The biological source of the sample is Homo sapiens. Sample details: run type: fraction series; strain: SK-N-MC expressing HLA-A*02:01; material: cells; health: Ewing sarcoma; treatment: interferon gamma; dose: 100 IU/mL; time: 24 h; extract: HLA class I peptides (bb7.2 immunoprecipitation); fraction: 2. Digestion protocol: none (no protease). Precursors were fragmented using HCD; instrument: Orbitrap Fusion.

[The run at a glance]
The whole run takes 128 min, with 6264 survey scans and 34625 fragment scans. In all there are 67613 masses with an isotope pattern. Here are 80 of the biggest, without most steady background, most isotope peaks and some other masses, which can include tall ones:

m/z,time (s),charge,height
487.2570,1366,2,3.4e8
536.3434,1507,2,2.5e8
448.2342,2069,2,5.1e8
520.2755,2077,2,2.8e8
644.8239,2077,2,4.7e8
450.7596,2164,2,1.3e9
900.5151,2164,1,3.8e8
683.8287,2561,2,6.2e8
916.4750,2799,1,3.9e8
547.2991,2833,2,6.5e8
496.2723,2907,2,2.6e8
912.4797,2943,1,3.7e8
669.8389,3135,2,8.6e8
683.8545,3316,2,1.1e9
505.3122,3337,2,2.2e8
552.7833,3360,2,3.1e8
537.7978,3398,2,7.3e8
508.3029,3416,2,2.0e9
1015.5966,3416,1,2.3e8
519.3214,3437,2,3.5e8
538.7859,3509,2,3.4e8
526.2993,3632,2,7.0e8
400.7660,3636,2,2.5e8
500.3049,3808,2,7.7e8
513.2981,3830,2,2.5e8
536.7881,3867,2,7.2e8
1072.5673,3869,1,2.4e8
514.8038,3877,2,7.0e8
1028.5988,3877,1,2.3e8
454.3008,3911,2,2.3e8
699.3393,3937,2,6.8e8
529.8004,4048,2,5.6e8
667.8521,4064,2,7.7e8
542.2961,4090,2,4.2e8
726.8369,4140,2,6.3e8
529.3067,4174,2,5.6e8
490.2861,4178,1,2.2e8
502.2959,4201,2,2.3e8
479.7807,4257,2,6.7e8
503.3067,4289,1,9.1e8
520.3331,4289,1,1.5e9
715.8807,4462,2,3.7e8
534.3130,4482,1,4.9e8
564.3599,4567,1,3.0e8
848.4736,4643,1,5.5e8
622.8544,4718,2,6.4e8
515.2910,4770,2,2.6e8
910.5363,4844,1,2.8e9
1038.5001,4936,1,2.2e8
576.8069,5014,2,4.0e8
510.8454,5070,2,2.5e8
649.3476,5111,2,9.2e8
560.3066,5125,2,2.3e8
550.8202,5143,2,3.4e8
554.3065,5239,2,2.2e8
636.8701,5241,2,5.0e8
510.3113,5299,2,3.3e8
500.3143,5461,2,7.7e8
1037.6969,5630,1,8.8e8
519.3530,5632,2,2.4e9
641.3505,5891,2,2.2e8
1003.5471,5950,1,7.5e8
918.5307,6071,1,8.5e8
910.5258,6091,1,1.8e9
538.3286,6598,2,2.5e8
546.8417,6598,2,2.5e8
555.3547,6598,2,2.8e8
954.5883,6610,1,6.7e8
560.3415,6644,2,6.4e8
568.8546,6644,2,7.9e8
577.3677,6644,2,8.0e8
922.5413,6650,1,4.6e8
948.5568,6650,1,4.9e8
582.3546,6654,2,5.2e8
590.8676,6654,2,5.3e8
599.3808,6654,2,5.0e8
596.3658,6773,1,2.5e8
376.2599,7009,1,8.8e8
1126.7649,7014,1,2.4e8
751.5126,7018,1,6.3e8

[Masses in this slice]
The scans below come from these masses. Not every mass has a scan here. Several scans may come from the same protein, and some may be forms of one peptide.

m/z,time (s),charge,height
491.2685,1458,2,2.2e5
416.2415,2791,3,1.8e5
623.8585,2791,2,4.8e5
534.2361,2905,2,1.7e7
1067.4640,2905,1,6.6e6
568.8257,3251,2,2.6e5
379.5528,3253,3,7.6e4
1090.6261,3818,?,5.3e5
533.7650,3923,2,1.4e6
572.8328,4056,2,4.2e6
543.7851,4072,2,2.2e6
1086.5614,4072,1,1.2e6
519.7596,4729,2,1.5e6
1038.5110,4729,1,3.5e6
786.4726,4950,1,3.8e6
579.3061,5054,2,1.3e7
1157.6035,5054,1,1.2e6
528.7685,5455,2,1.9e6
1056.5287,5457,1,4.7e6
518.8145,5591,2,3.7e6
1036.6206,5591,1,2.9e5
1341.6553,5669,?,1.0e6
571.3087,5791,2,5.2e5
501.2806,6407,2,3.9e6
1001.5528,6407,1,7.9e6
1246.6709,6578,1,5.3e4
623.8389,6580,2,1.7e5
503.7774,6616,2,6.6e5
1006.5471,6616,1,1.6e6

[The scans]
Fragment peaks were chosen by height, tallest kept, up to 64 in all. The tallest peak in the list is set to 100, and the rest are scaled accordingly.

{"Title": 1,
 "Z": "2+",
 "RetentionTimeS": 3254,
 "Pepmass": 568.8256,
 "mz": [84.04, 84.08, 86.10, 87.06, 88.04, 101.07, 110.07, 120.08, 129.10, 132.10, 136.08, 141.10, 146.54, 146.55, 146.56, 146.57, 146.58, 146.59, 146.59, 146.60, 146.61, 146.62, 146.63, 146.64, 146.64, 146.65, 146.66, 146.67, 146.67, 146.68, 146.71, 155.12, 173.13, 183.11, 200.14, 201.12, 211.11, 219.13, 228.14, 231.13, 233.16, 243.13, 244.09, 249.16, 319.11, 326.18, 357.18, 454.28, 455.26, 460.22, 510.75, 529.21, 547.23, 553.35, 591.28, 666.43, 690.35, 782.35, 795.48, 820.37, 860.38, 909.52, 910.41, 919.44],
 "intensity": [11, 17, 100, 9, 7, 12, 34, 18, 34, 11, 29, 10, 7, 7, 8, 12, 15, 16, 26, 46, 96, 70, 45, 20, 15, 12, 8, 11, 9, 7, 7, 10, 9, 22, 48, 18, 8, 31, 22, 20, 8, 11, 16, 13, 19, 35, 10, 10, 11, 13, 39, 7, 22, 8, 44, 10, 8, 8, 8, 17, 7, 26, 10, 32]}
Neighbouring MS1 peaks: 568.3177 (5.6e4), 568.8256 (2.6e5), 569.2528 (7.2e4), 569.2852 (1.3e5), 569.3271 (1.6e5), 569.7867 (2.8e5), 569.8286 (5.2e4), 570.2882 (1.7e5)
Candidate peptides:
  NLNELVKHGL [99%]
Protein: Proteasome subunit alpha type-1 (PSMA1, P25786)
Labelled peaks:
84.04 → imm. E-H2O
84.08 → imm. K-NH3
86.10 → imm. L/I
87.06 → a1
110.07 → imm. H
132.10 → y1
200.14 → a2
211.11 → b2-NH3
228.14 → b2
326.18 → y3
357.18 → int. LNE
454.28 → y4
455.26 → y8++
553.35 → y5
666.43 → y6
795.48 → y7
909.52 → y8

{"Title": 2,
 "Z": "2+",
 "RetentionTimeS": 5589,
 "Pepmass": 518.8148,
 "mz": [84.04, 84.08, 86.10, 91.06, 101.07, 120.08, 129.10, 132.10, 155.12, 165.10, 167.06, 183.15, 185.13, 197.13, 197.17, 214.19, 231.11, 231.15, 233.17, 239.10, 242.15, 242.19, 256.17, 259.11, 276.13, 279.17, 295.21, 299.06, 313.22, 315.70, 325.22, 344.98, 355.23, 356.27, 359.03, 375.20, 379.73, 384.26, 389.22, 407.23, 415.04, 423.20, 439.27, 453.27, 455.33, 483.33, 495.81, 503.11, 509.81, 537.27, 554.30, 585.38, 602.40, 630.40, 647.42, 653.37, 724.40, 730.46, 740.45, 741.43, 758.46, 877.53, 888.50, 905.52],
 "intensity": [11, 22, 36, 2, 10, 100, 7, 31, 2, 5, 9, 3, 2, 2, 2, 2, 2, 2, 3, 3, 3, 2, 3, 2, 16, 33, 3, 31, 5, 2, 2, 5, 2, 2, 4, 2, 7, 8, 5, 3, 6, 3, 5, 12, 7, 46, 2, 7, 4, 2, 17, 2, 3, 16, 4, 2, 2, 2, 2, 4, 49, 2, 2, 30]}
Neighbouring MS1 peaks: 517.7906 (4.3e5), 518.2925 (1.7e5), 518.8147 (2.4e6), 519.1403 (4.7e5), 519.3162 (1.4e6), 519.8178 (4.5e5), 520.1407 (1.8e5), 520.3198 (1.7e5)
Candidate peptides:
  KLAAVFQFI [99%]
Protein: Phospholipid-transporting ATPase IF (ATP11B, Q9Y2G3)
Labelled peaks:
84.04 → imm. Q-NH3
84.08 → imm. K-NH3
86.10 → imm. L/I
101.07 → imm. Q
120.08 → imm. F
132.10 → y1
185.13 → int. LA
214.19 → a2
233.17 → b5-H2O++
242.15 → int. AAV
242.19 → b2
256.17 → int. LAA
276.13 → int. FQ
279.17 → y2
295.21 → b3-H2O
313.22 → b3
315.70 → b6++
355.23 → int. LAAV
356.27 → a4
375.20 → int. VFQ
379.73 → b7++
384.26 → b4
389.22 → y3-H2O
407.23 → y3
423.20 → int. FQF
453.27 → b8++
455.33 → a5
483.33 → b5
509.81 → precursor-H2O++
537.27 → y4-NH3
554.30 → y4
602.40 → a6
630.40 → b6
653.37 → y5
724.40 → y6
730.46 → a7
740.45 → b7-H2O
741.43 → b7-NH3
758.46 → b7
877.53 → a8
888.50 → b8-NH3
905.52 → b8

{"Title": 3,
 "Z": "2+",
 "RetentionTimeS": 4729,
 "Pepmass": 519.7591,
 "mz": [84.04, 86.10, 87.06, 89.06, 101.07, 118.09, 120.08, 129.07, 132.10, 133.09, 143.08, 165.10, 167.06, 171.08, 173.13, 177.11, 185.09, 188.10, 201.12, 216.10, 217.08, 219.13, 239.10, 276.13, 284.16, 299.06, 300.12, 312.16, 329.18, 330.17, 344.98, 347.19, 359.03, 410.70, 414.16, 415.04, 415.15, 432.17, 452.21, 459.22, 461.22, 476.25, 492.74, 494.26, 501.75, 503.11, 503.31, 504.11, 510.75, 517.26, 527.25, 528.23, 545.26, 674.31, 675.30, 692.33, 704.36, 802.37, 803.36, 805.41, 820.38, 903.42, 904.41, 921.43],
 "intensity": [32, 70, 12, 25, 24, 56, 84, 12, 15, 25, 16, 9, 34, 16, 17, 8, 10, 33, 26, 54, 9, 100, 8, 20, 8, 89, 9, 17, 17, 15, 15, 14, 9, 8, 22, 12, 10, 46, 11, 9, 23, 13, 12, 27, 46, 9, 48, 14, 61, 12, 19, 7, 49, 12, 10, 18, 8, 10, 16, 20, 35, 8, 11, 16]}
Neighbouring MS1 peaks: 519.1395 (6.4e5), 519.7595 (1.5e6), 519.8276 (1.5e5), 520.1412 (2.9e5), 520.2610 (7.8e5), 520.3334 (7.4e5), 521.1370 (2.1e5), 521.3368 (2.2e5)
Candidate peptides:
  NTTDIFQTV [99%]
Protein: Transgelin-2 (TAGLN2, P37802)
Labelled peaks:
84.04 → imm. Q-NH3
86.10 → imm. L/I
87.06 → a1
101.07 → imm. Q
118.09 → y1
120.08 → imm. F
188.10 → a2
201.12 → y2-H2O
216.10 → b2
217.08 → int. TD
219.13 → y2
276.13 → int. FQ
300.12 → b3-NH3
329.18 → y3-H2O
330.17 → y3-NH3
347.19 → y3
414.16 → b4-H2O
415.15 → b4-NH3
432.17 → b4
476.25 → y4-H2O
494.26 → y4
510.75 → precursor-H2O++
517.26 → a5
527.25 → b5-H2O
528.23 → b5-NH3
545.26 → b5
674.31 → b6-H2O
675.30 → b6-NH3
692.33 → b6
704.36 → y6-H2O
802.37 → b7-H2O
803.36 → b7-NH3
805.41 → y7-H2O
820.38 → b7
903.42 → b8-H2O
904.41 → b8-NH3
921.43 → b8

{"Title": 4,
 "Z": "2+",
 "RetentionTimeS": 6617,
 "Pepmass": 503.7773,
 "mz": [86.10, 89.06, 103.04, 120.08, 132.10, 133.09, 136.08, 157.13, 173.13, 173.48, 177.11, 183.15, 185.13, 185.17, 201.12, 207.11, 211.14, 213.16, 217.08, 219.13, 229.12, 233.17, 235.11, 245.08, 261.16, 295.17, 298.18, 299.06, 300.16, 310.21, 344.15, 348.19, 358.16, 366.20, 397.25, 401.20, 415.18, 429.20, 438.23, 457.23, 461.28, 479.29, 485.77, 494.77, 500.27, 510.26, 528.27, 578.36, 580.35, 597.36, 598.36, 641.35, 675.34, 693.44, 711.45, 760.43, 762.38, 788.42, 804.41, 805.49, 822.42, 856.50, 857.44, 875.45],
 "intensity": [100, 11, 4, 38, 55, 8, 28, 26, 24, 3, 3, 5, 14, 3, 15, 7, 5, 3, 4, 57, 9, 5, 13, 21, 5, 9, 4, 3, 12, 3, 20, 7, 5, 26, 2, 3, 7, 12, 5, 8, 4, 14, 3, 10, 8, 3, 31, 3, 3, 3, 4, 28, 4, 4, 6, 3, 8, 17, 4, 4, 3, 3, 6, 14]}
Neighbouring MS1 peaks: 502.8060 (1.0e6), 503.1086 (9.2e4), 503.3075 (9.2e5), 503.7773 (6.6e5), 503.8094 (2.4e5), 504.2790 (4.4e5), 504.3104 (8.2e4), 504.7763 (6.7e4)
Candidate peptides:
  ALDEVIFSL [99%]
Protein: Asparagine synthetase [glutamine-hydrolyzing] (ASNS, P08243)
Labelled peaks:
86.10 → imm. L/I
120.08 → imm. F
132.10 → y1
157.13 → a2
185.13 → b2
185.17 → int. VI-CO
201.12 → y2-H2O
207.11 → int. FS-CO
213.16 → int. VI
217.08 → int. DE-CO
219.13 → y2
229.12 → int. LD
233.17 → int. IF-CO
235.11 → int. FS
245.08 → int. DE
261.16 → int. IF
300.16 → b3
344.15 → int. DEV
348.19 → y3-H2O
358.16 → int. LDE
366.20 → y3
401.20 → a4
429.20 → b4
457.23 → int. LDEV
461.28 → y4-H2O
479.29 → y4
494.77 → precursor-H2O++
500.27 → a5
510.26 → b5-H2O
528.27 → b5
578.36 → y5
641.35 → b6
760.43 → a7
788.42 → b7
804.41 → y7-H2O
822.42 → y7
857.44 → b8-H2O
875.45 → b8

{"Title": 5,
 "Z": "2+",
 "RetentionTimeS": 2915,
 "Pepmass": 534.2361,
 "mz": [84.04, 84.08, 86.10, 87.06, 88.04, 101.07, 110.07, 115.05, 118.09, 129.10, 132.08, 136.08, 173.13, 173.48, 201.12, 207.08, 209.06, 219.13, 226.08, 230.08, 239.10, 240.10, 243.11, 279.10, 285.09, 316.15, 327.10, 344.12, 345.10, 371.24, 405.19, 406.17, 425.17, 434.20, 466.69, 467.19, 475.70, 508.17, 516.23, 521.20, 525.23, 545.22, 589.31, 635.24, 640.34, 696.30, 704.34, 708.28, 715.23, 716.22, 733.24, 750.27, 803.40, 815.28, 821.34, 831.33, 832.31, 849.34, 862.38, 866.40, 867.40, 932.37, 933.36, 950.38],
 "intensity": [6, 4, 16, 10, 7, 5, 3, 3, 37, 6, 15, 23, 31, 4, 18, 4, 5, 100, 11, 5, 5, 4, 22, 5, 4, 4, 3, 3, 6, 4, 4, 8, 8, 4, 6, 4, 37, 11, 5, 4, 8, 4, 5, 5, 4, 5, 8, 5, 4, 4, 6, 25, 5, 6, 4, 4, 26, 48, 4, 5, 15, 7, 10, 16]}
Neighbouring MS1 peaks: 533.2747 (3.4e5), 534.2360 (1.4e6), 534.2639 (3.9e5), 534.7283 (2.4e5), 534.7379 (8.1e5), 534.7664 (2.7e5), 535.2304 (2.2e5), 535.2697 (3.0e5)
Candidate peptides:
  NQYDNDVTV [99%]
Protein: Proteasome subunit alpha type-1 (PSMA1, P25786)
Labelled peaks:
84.04 → imm. Q-NH3
87.06 → a1
88.04 → imm. D
101.07 → imm. Q
118.09 → y1
136.08 → imm. Y
201.12 → y2-H2O
219.13 → y2
226.08 → b2-NH3
230.08 → int. DN
243.11 → b2
279.10 → int. YD
316.15 → int. DVT
345.10 → int. DND
406.17 → b3
508.17 → int. YDND
521.20 → b4
525.23 → precursor-H2O++
635.24 → b5
733.24 → b6-NH3
750.27 → b6
821.34 → a7
831.33 → b7-H2O
832.31 → b7-NH3
849.34 → b7
932.37 → b8-H2O
933.36 → b8-NH3
950.38 → b8

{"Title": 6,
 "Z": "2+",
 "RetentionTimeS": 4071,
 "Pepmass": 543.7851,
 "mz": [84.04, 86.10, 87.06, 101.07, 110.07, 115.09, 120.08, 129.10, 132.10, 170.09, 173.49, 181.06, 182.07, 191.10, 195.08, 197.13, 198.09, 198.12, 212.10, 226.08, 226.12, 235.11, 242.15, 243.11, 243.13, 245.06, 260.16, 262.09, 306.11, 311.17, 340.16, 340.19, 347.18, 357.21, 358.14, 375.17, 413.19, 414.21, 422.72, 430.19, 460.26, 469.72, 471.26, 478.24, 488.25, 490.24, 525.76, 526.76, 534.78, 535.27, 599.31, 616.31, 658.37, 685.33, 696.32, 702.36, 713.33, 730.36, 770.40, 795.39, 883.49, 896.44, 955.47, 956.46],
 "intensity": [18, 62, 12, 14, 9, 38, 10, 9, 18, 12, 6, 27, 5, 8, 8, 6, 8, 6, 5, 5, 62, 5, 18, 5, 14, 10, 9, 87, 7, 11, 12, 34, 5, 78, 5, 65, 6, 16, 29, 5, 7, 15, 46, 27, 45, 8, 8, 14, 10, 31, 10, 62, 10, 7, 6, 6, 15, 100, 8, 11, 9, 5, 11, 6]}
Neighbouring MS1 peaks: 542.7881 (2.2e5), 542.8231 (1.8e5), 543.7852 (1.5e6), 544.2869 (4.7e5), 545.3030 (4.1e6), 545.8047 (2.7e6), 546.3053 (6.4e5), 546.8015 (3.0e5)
Candidate peptides:
  NM(ox)LLQNPQL [99%]
Protein: Cleavage stimulation factor subunit 2 tau variant (CSTF2T, Q9H0L4) (or a close relative)
Labelled peaks:
84.04 → imm. Q-NH3
86.10 → imm. L/I
87.06 → a1
101.07 → imm. Q
132.10 → y1
198.09 → b2-CH4SO
198.12 → int. PQ-CO
212.10 → int. NP
226.12 → int. PQ
242.15 → y2-H2O
243.11 → int. QN
243.13 → y2-NH3
245.06 → b2-NH3
260.16 → y2
262.09 → b2
311.17 → b3-CH4SO
340.16 → int. QNP
340.19 → y3-NH3
347.18 → a3
357.21 → y3
358.14 → b3-NH3
375.17 → b3
460.26 → a4
471.26 → y4
488.25 → b4
534.78 → precursor-H2O++
535.27 → precursor-NH3++
599.31 → y5
616.31 → b5
702.36 → a6
713.33 → b6-NH3
730.36 → b6
955.47 → b8

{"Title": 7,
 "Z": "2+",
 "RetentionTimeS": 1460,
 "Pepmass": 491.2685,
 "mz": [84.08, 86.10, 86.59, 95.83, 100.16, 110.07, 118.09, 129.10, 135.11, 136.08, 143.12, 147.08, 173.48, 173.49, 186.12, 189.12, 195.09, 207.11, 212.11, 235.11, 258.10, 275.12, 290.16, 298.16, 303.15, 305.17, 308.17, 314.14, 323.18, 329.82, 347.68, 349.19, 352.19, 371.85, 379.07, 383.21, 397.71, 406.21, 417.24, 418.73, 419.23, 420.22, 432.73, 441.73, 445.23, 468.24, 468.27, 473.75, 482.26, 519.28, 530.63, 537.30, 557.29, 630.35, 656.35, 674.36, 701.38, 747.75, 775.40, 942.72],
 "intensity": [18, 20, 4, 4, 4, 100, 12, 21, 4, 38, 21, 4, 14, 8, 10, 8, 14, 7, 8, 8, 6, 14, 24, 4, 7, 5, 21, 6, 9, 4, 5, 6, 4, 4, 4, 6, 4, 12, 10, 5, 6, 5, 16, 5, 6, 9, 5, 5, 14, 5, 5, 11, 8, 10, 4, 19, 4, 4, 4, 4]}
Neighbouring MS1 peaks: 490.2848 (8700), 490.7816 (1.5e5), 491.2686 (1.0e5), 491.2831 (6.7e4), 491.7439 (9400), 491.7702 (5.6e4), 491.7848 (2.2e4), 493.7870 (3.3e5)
Candidate peptides:
  GLHHGKYAV [99%]
Protein: CREB3 regulatory factor (CREBRF, Q8IUR6)
Labelled peaks:
84.08 → imm. K-NH3
86.10 → imm. L/I
110.07 → imm. H
118.09 → y1
136.08 → imm. Y
143.12 → a2
186.12 → int. GK
189.12 → y2
195.09 → int. HG
207.11 → int. YA-CO
235.11 → int. YA
275.12 → int. HH
290.16 → b3-H2O
308.17 → b3
323.18 → int. HGK
349.19 → int. GKY
352.19 → y3
397.71 → y7-NH3++
406.21 → y7++
417.24 → a4
420.22 → int. GKYA
432.73 → b8++
445.23 → b4
482.26 → precursor-H2O++
537.30 → y5
630.35 → b6
674.36 → y6
775.40 → b7-H2O

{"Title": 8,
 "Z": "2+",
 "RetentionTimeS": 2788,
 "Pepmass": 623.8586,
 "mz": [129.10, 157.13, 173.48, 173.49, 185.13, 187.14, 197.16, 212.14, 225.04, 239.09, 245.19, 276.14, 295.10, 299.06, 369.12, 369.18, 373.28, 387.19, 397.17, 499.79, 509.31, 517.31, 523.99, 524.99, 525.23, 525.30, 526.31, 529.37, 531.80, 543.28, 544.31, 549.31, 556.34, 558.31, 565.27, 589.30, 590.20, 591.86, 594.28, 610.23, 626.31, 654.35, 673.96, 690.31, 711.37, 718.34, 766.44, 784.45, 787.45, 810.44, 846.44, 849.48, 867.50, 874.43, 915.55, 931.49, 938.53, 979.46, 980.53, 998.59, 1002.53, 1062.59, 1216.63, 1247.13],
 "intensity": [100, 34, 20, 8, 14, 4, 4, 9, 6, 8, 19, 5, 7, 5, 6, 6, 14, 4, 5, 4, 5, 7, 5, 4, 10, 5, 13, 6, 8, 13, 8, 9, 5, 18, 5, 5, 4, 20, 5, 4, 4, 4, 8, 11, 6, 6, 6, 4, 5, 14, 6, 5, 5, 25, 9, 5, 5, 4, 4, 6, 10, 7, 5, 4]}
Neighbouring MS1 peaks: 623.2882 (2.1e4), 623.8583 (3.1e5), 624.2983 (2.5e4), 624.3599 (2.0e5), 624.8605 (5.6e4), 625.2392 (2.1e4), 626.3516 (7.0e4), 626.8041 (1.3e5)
Candidate peptides:
  ALM(ox)KEEGVKLL [99%]
Protein: Activator of 90 kDa heat shock protein ATPase homolog 1 (AHSA1, O95433)
Labelled peaks:
157.13 → a2
185.13 → b2
245.19 → y2
369.18 → int. KEE-H2O
373.28 → y3
387.19 → int. KEE
499.79 → y9-CH4SO++
525.30 → b5-CH4SO
529.37 → y5
531.80 → y9++
549.31 → b10-H2O++
558.31 → b10++
589.30 → b5
591.86 → precursor-CH4SO++
711.37 → b7-CH4SO
718.34 → b6
787.45 → y7
810.44 → b8-CH4SO
846.44 → a8
874.43 → b8
915.55 → y8
938.53 → b9-CH4SO
998.59 → y9-CH4SO
1002.53 → b9
1062.59 → y9

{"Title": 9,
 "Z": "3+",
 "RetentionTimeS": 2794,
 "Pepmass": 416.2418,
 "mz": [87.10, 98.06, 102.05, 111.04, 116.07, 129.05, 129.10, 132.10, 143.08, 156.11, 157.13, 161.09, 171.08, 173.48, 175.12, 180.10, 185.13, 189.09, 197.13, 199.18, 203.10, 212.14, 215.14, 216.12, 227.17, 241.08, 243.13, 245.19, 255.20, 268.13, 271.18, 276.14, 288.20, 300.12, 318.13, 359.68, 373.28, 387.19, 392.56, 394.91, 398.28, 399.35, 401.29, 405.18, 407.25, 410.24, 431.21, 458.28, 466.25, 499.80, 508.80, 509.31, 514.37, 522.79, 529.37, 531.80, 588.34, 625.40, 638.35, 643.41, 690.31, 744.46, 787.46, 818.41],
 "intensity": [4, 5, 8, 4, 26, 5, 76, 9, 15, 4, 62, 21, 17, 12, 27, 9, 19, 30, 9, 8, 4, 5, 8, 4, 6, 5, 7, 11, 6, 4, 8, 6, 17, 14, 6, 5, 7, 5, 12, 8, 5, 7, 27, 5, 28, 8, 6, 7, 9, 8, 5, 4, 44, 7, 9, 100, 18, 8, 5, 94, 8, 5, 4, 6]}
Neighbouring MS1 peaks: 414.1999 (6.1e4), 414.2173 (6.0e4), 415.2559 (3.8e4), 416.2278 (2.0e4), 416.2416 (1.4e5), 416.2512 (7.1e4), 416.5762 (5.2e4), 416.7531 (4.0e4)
The same neutral mass as scan 8, in a different charge state and at about the same time. Recurring here: that scan's b2, y2, y3, y5, y7 and y9++.
Candidate peptides:
  ALM(ox)KEEGVKLL [99%]
Protein: Activator of 90 kDa heat shock protein ATPase homolog 1 (AHSA1, O95433)
Labelled peaks:
102.05 → imm. E
132.10 → y1
157.13 → a2
185.13 → b2
227.17 → y2-H2O
245.19 → y2
359.68 → b6++
373.28 → y3
387.19 → int. KEE
392.56 → y10+++
394.91 → precursor-CH4SO+++
398.28 → int. GVKL
405.18 → int. M(ox)KE
410.24 → precursor-H2O+++
458.28 → y8++
499.80 → y9-CH4SO++
522.79 → y9-H2O++
529.37 → y5
531.80 → y9++
588.34 → y10++
787.46 → y7

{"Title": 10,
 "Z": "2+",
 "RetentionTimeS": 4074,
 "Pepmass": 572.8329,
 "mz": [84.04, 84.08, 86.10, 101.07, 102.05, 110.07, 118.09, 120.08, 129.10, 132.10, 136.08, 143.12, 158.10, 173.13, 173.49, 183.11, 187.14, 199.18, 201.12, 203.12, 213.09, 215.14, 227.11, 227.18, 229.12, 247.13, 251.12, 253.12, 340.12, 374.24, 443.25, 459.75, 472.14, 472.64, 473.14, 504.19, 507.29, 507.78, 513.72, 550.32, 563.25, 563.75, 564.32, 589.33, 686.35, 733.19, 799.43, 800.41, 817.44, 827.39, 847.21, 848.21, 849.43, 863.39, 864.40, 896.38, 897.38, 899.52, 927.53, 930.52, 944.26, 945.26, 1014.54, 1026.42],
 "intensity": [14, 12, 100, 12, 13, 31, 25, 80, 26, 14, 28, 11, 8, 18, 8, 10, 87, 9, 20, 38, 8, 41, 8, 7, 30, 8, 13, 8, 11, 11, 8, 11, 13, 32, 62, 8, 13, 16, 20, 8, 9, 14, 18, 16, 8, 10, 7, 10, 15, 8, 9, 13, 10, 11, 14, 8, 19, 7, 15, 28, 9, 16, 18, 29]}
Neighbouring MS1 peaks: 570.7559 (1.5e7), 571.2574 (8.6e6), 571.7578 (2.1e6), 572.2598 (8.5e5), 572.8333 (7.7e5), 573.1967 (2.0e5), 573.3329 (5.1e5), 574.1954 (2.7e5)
Candidate peptides:
  TLLDISQKNL [99%]
Protein: Zinc finger protein 700 (ZNF700, Q9H0M5)
Labelled peaks:
84.04 → imm. Q-NH3
84.08 → imm. K-NH3
86.10 → imm. L/I
101.07 → imm. Q
132.10 → y1
187.14 → a2
215.14 → b2
229.12 → y2-NH3
374.24 → y3
443.25 → b4
507.29 → b9++
564.32 → precursor-NH3++
589.33 → y5
799.43 → y7-H2O
800.41 → y7-NH3
817.44 → y7
899.52 → b8
930.52 → y8

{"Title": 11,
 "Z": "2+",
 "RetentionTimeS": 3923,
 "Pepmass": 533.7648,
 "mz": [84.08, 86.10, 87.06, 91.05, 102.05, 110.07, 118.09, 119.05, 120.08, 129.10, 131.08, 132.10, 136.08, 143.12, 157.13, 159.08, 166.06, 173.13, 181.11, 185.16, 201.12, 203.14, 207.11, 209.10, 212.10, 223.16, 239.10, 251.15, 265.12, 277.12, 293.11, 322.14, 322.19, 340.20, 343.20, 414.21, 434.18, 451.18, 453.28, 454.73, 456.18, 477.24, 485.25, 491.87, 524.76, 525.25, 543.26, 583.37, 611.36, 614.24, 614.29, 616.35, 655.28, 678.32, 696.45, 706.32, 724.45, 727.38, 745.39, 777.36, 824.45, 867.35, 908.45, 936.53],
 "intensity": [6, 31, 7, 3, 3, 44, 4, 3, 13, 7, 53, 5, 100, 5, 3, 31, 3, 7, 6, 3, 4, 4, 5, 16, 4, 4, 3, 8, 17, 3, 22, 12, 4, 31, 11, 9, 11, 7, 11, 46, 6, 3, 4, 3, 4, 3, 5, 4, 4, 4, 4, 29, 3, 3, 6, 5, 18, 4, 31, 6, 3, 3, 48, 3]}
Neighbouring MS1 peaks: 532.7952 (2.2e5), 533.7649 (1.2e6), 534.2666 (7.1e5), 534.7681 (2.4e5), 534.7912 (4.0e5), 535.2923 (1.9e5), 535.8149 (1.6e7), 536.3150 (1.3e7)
Candidate peptides:
  SAYEYIHAL [99%]
Protein: Hypoxia-inducible factor 3-alpha (HIF3A, Q9Y2N7)
Labelled peaks:
86.10 → imm. L/I
102.05 → imm. E
110.07 → imm. H
131.08 → a2
132.10 → y1
136.08 → imm. Y
159.08 → b2
181.11 → int. HA-CO
203.14 → y2
209.10 → int. HA
223.16 → int. IH-CO
251.15 → int. IH
265.12 → int. YE-CO
293.11 → int. YE
322.14 → b3
322.19 → y3-H2O
340.20 → y3
414.21 → int. YIH
451.18 → b4
453.28 → y4
454.73 → y7++
456.18 → int. YEY
485.25 → int. YIHA
524.76 → precursor-H2O++
525.25 → precursor-NH3++
543.26 → int. EYIH
614.24 → b5
616.35 → y5
727.38 → y6-H2O
745.39 → y6
908.45 → y7

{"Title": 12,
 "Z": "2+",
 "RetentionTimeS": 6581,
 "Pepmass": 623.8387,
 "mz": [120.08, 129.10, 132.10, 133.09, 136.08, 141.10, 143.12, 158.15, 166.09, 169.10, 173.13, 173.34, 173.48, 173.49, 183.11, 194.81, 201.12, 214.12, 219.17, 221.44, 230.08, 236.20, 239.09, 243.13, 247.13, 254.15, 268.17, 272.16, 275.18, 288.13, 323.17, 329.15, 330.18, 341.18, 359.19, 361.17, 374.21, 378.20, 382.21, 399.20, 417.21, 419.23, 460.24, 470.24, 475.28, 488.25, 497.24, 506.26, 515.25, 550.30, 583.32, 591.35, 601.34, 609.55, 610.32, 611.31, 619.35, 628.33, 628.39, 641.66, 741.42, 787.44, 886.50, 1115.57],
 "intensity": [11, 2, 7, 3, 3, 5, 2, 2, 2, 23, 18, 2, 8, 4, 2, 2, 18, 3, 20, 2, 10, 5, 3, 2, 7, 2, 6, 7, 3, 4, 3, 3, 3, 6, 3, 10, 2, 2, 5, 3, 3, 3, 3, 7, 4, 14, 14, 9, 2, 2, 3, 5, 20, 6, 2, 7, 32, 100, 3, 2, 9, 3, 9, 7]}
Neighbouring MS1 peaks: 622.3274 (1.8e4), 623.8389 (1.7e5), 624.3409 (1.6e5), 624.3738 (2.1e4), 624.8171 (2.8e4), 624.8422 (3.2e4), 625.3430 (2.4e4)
Candidate peptides:
  SLASFIPAVNDL [99%]
Protein: HAUS augmin-like complex subunit 1 (HAUS1, Q96CS2)
Labelled peaks:
120.08 → imm. F
132.10 → y1
141.10 → int. PA-CO
169.10 → int. PA
173.13 → a2
183.11 → b2-H2O
201.12 → b2
214.12 → int. VN
230.08 → int. ND
247.13 → y2
254.15 → b3-H2O
268.17 → int. PAV
272.16 → b3
329.15 → int. VND
341.18 → b4-H2O
359.19 → b4
361.17 → y3
382.21 → int. PAVN
419.23 → int. LASF
460.24 → y4
488.25 → b5-H2O
497.24 → int. PAVND
506.26 → b5
591.35 → a6
601.34 → b6-H2O
610.32 → y6-H2O
611.31 → y6-NH3
619.35 → b6
628.33 → y6
741.42 → y7
787.44 → b8
886.50 → b9
1115.57 → b11

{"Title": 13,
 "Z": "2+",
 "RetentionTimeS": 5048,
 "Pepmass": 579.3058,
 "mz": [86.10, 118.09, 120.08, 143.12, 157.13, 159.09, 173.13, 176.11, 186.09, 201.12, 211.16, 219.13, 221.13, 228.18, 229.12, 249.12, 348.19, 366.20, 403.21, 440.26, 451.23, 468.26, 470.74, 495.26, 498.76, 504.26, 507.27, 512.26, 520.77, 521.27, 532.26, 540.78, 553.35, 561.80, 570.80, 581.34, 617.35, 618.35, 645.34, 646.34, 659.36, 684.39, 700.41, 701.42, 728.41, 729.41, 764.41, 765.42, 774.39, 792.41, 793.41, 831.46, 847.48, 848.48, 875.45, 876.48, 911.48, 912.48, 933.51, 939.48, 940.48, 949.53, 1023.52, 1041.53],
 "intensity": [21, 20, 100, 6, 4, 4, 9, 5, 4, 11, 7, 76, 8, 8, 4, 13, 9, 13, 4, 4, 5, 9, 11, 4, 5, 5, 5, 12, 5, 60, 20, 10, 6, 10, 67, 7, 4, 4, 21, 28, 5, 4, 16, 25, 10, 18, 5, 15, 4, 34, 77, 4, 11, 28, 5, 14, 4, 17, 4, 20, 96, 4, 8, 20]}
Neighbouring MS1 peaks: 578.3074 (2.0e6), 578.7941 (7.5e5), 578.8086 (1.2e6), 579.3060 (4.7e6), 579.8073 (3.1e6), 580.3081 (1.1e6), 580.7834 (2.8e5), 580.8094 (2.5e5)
Candidate peptides:
  RVM(ox)ELFFTV [99%]
Protein: Exportin-4 (XPO4, Q9C0E2)
Labelled peaks:
86.10 → imm. L/I
118.09 → y1
120.08 → imm. F
201.12 → y2-H2O
219.13 → y2
221.13 → int. FT-CO
228.18 → a2
249.12 → int. FT
348.19 → y3-H2O
366.20 → y3
403.21 → b3
468.26 → b4-CH4SO
495.26 → y4-H2O
504.26 → a4
520.77 → b8++
532.26 → b4
581.34 → b5-CH4SO
617.35 → a5
645.34 → b5
728.41 → b6-CH4SO
764.41 → a6
774.39 → b6-H2O
792.41 → b6
911.48 → a7
939.48 → b7

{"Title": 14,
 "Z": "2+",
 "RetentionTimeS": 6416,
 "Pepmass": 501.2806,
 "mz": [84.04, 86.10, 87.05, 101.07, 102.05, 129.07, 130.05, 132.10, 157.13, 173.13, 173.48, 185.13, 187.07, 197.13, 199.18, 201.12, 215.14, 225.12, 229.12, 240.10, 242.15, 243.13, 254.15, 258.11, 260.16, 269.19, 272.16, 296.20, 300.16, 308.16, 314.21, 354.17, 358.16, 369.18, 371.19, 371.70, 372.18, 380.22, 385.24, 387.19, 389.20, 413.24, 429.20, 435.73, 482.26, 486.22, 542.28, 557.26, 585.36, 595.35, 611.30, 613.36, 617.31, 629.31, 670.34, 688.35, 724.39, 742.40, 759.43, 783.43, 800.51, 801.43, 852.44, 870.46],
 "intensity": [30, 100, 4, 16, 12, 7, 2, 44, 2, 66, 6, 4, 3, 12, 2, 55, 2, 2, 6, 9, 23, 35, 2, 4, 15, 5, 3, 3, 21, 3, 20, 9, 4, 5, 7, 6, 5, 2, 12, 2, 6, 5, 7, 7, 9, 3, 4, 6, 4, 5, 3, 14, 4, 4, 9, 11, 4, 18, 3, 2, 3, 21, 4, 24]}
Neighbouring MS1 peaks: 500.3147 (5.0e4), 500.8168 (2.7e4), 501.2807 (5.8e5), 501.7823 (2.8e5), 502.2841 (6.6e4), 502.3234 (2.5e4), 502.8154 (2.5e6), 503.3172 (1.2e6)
Candidate peptides:
  SLIADLEQL [99%]
Protein: Filamin-binding LIM protein 1 (FBLIM1, Q8WUP2)
Labelled peaks:
84.04 → imm. E-H2O
86.10 → imm. L/I
101.07 → imm. Q
102.05 → imm. E
132.10 → y1
157.13 → int. IA-CO
173.13 → a2
185.13 → int. IA
187.07 → int. AD
201.12 → b2
229.12 → int. DL
240.10 → int. EQ-H2O
242.15 → y2-H2O
243.13 → y2-NH3
258.11 → int. EQ
260.16 → y2
296.20 → b3-H2O
300.16 → int. IAD
314.21 → b3
358.16 → int. DLE
371.19 → y3-H2O
372.18 → y3-NH3
385.24 → b4
389.20 → y3
413.24 → int. LIAD
429.20 → int. ADLE
482.26 → b5-H2O
486.22 → int. DLEQ
585.36 → a6
595.35 → b6-H2O
613.36 → b6
617.31 → y5
670.34 → y6-H2O
688.35 → y6
724.39 → b7-H2O
742.40 → b7
783.43 → y7-H2O
801.43 → y7
852.44 → b8-H2O
870.46 → b8

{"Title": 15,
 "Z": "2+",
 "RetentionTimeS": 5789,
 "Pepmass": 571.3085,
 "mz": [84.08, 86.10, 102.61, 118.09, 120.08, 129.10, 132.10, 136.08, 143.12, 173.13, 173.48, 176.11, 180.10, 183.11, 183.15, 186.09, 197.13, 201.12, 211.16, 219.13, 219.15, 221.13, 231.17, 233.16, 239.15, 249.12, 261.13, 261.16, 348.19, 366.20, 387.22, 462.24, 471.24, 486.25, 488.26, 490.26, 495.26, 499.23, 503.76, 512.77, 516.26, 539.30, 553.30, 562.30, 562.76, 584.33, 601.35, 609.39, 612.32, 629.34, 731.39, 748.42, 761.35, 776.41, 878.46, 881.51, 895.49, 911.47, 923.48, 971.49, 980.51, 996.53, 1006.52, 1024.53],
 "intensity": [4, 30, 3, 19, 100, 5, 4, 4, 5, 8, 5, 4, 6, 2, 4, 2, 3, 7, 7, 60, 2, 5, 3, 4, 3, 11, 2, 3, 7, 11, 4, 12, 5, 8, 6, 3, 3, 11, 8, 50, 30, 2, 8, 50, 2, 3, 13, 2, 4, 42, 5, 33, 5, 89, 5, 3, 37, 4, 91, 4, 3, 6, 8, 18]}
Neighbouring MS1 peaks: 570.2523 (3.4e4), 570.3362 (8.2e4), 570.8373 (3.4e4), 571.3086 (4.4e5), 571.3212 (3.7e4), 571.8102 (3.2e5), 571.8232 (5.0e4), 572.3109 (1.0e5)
Compared with scan 13, the neutral mass is about 15.99 Da lighter. Recurring here: scan 13's y1, y2 and y3. Moved by the same mass: scan 13's b3 to 387.22, b4 to 516.26, b5 to 629.34, b6 to 776.41, b7 to 923.48.
Candidate peptides:
  RVMELFFTV [99%]
Protein: Exportin-4 (XPO4, Q9C0E2)
Labelled peaks:
86.10 → imm. L/I
118.09 → y1
120.08 → imm. F
201.12 → y2-H2O
219.13 → y2
221.13 → int. FT-CO
233.16 → int. LF-CO
239.15 → b2-NH3
249.12 → int. FT
261.16 → int. LF
348.19 → y3-H2O
366.20 → y3
387.22 → b3
462.24 → b7++
488.26 → a4
495.26 → y4-H2O
499.23 → b4-NH3
503.76 → b8-H2O++
512.77 → b8++
516.26 → b4
562.30 → precursor-H2O++
601.35 → a5
612.32 → b5-NH3
629.34 → b5
748.42 → a6
776.41 → b6
895.49 → a7
923.48 → b7
996.53 → a8
1006.52 → b8-H2O
1024.53 → b8

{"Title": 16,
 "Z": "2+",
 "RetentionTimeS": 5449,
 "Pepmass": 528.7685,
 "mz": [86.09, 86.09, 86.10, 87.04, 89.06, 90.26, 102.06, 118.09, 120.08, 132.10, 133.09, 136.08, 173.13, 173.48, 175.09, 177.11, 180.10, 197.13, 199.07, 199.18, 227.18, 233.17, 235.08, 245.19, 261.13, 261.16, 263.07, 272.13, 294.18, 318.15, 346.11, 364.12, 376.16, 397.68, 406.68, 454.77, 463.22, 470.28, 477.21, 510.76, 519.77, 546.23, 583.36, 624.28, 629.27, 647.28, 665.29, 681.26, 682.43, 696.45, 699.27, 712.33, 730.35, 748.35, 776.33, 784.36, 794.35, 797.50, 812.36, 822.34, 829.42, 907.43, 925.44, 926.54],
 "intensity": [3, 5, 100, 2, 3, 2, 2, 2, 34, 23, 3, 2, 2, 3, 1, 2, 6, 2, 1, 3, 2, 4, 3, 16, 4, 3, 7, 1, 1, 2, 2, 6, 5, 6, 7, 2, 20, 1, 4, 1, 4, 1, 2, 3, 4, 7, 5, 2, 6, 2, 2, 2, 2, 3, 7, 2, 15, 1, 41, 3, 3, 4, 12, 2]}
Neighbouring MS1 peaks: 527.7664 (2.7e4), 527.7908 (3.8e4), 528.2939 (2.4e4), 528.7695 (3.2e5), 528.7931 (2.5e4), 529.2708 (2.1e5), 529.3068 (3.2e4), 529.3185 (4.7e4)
Candidate peptides:
  IM(ox)DTSTFLL [99%]
Protein: Autophagy-related protein 2 homolog A (ATG2A, Q2TAZ0)
Labelled peaks:
86.10 → imm. L/I
120.08 → imm. F
132.10 → y1
197.13 → b2-CH4SO
227.18 → y2-H2O
233.17 → int. FL-CO
235.08 → int. M(ox)D-CO
245.19 → y2
261.13 → b2
261.16 → int. FL
263.07 → int. M(ox)D
346.11 → int. M(ox)DT-H2O
364.12 → int. M(ox)DT
376.16 → b3
477.21 → b4
519.77 → precursor-H2O++
546.23 → b5-H2O
647.28 → b6-H2O
665.29 → b6
748.35 → b7-CH4SO
784.36 → a7
794.35 → b7-H2O
812.36 → b7
907.43 → b8-H2O
925.44 → b8

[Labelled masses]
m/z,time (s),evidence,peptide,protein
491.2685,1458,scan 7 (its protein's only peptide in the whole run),GLHHGKYAV,CREBRF (rests on one peptide)
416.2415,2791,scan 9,ALM(ox)KEEGVKLL,AHSA1
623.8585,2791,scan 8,ALM(ox)KEEGVKLL,AHSA1
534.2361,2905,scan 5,NQYDNDVTV,PSMA1
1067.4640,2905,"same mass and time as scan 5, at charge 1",NQYDNDVTV,PSMA1
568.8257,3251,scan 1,NLNELVKHGL,PSMA1
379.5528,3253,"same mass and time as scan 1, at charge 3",NLNELVKHGL,PSMA1
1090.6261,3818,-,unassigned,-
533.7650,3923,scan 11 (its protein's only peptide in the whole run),SAYEYIHAL,HIF3A (rests on one peptide)
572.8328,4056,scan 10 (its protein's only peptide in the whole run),TLLDISQKNL,ZNF700 (rests on one peptide)
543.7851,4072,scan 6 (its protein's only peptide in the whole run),NM(ox)LLQNPQL,CSTF2T (or a close relative) (rests on one peptide)
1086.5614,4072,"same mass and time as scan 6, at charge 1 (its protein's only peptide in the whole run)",NM(ox)LLQNPQL,CSTF2T (or a close relative) (rests on one peptide)
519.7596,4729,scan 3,NTTDIFQTV,TAGLN2
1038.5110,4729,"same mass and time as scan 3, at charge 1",NTTDIFQTV,TAGLN2
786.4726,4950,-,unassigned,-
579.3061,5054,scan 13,RVM(ox)ELFFTV,XPO4
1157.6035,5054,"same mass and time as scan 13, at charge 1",RVM(ox)ELFFTV,XPO4
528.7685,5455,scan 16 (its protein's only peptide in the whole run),IM(ox)DTSTFLL,ATG2A (rests on one peptide)
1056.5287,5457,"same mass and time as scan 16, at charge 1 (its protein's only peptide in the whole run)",IM(ox)DTSTFLL,ATG2A (rests on one peptide)
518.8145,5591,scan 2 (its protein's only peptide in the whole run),KLAAVFQFI,ATP11B (rests on one peptide)
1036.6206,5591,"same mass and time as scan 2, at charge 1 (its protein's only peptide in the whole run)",KLAAVFQFI,ATP11B (rests on one peptide)
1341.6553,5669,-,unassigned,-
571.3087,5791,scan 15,RVMELFFTV,XPO4
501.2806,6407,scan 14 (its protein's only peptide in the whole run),SLIADLEQL,FBLIM1 (rests on one peptide)
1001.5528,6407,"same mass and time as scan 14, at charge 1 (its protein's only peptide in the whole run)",SLIADLEQL,FBLIM1 (rests on one peptide)
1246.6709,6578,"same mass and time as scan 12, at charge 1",SLASFIPAVNDL,HAUS1
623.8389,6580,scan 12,SLASFIPAVNDL,HAUS1
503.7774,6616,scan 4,ALDEVIFSL,ASNS
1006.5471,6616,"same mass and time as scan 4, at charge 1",ALDEVIFSL,ASNS

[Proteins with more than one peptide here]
- Scans 1 and 5: 2 peptides of Proteasome subunit alpha type-1 (PSMA1, P25786). These scans cover residues 4-12 and 183-192 of its 263 residues.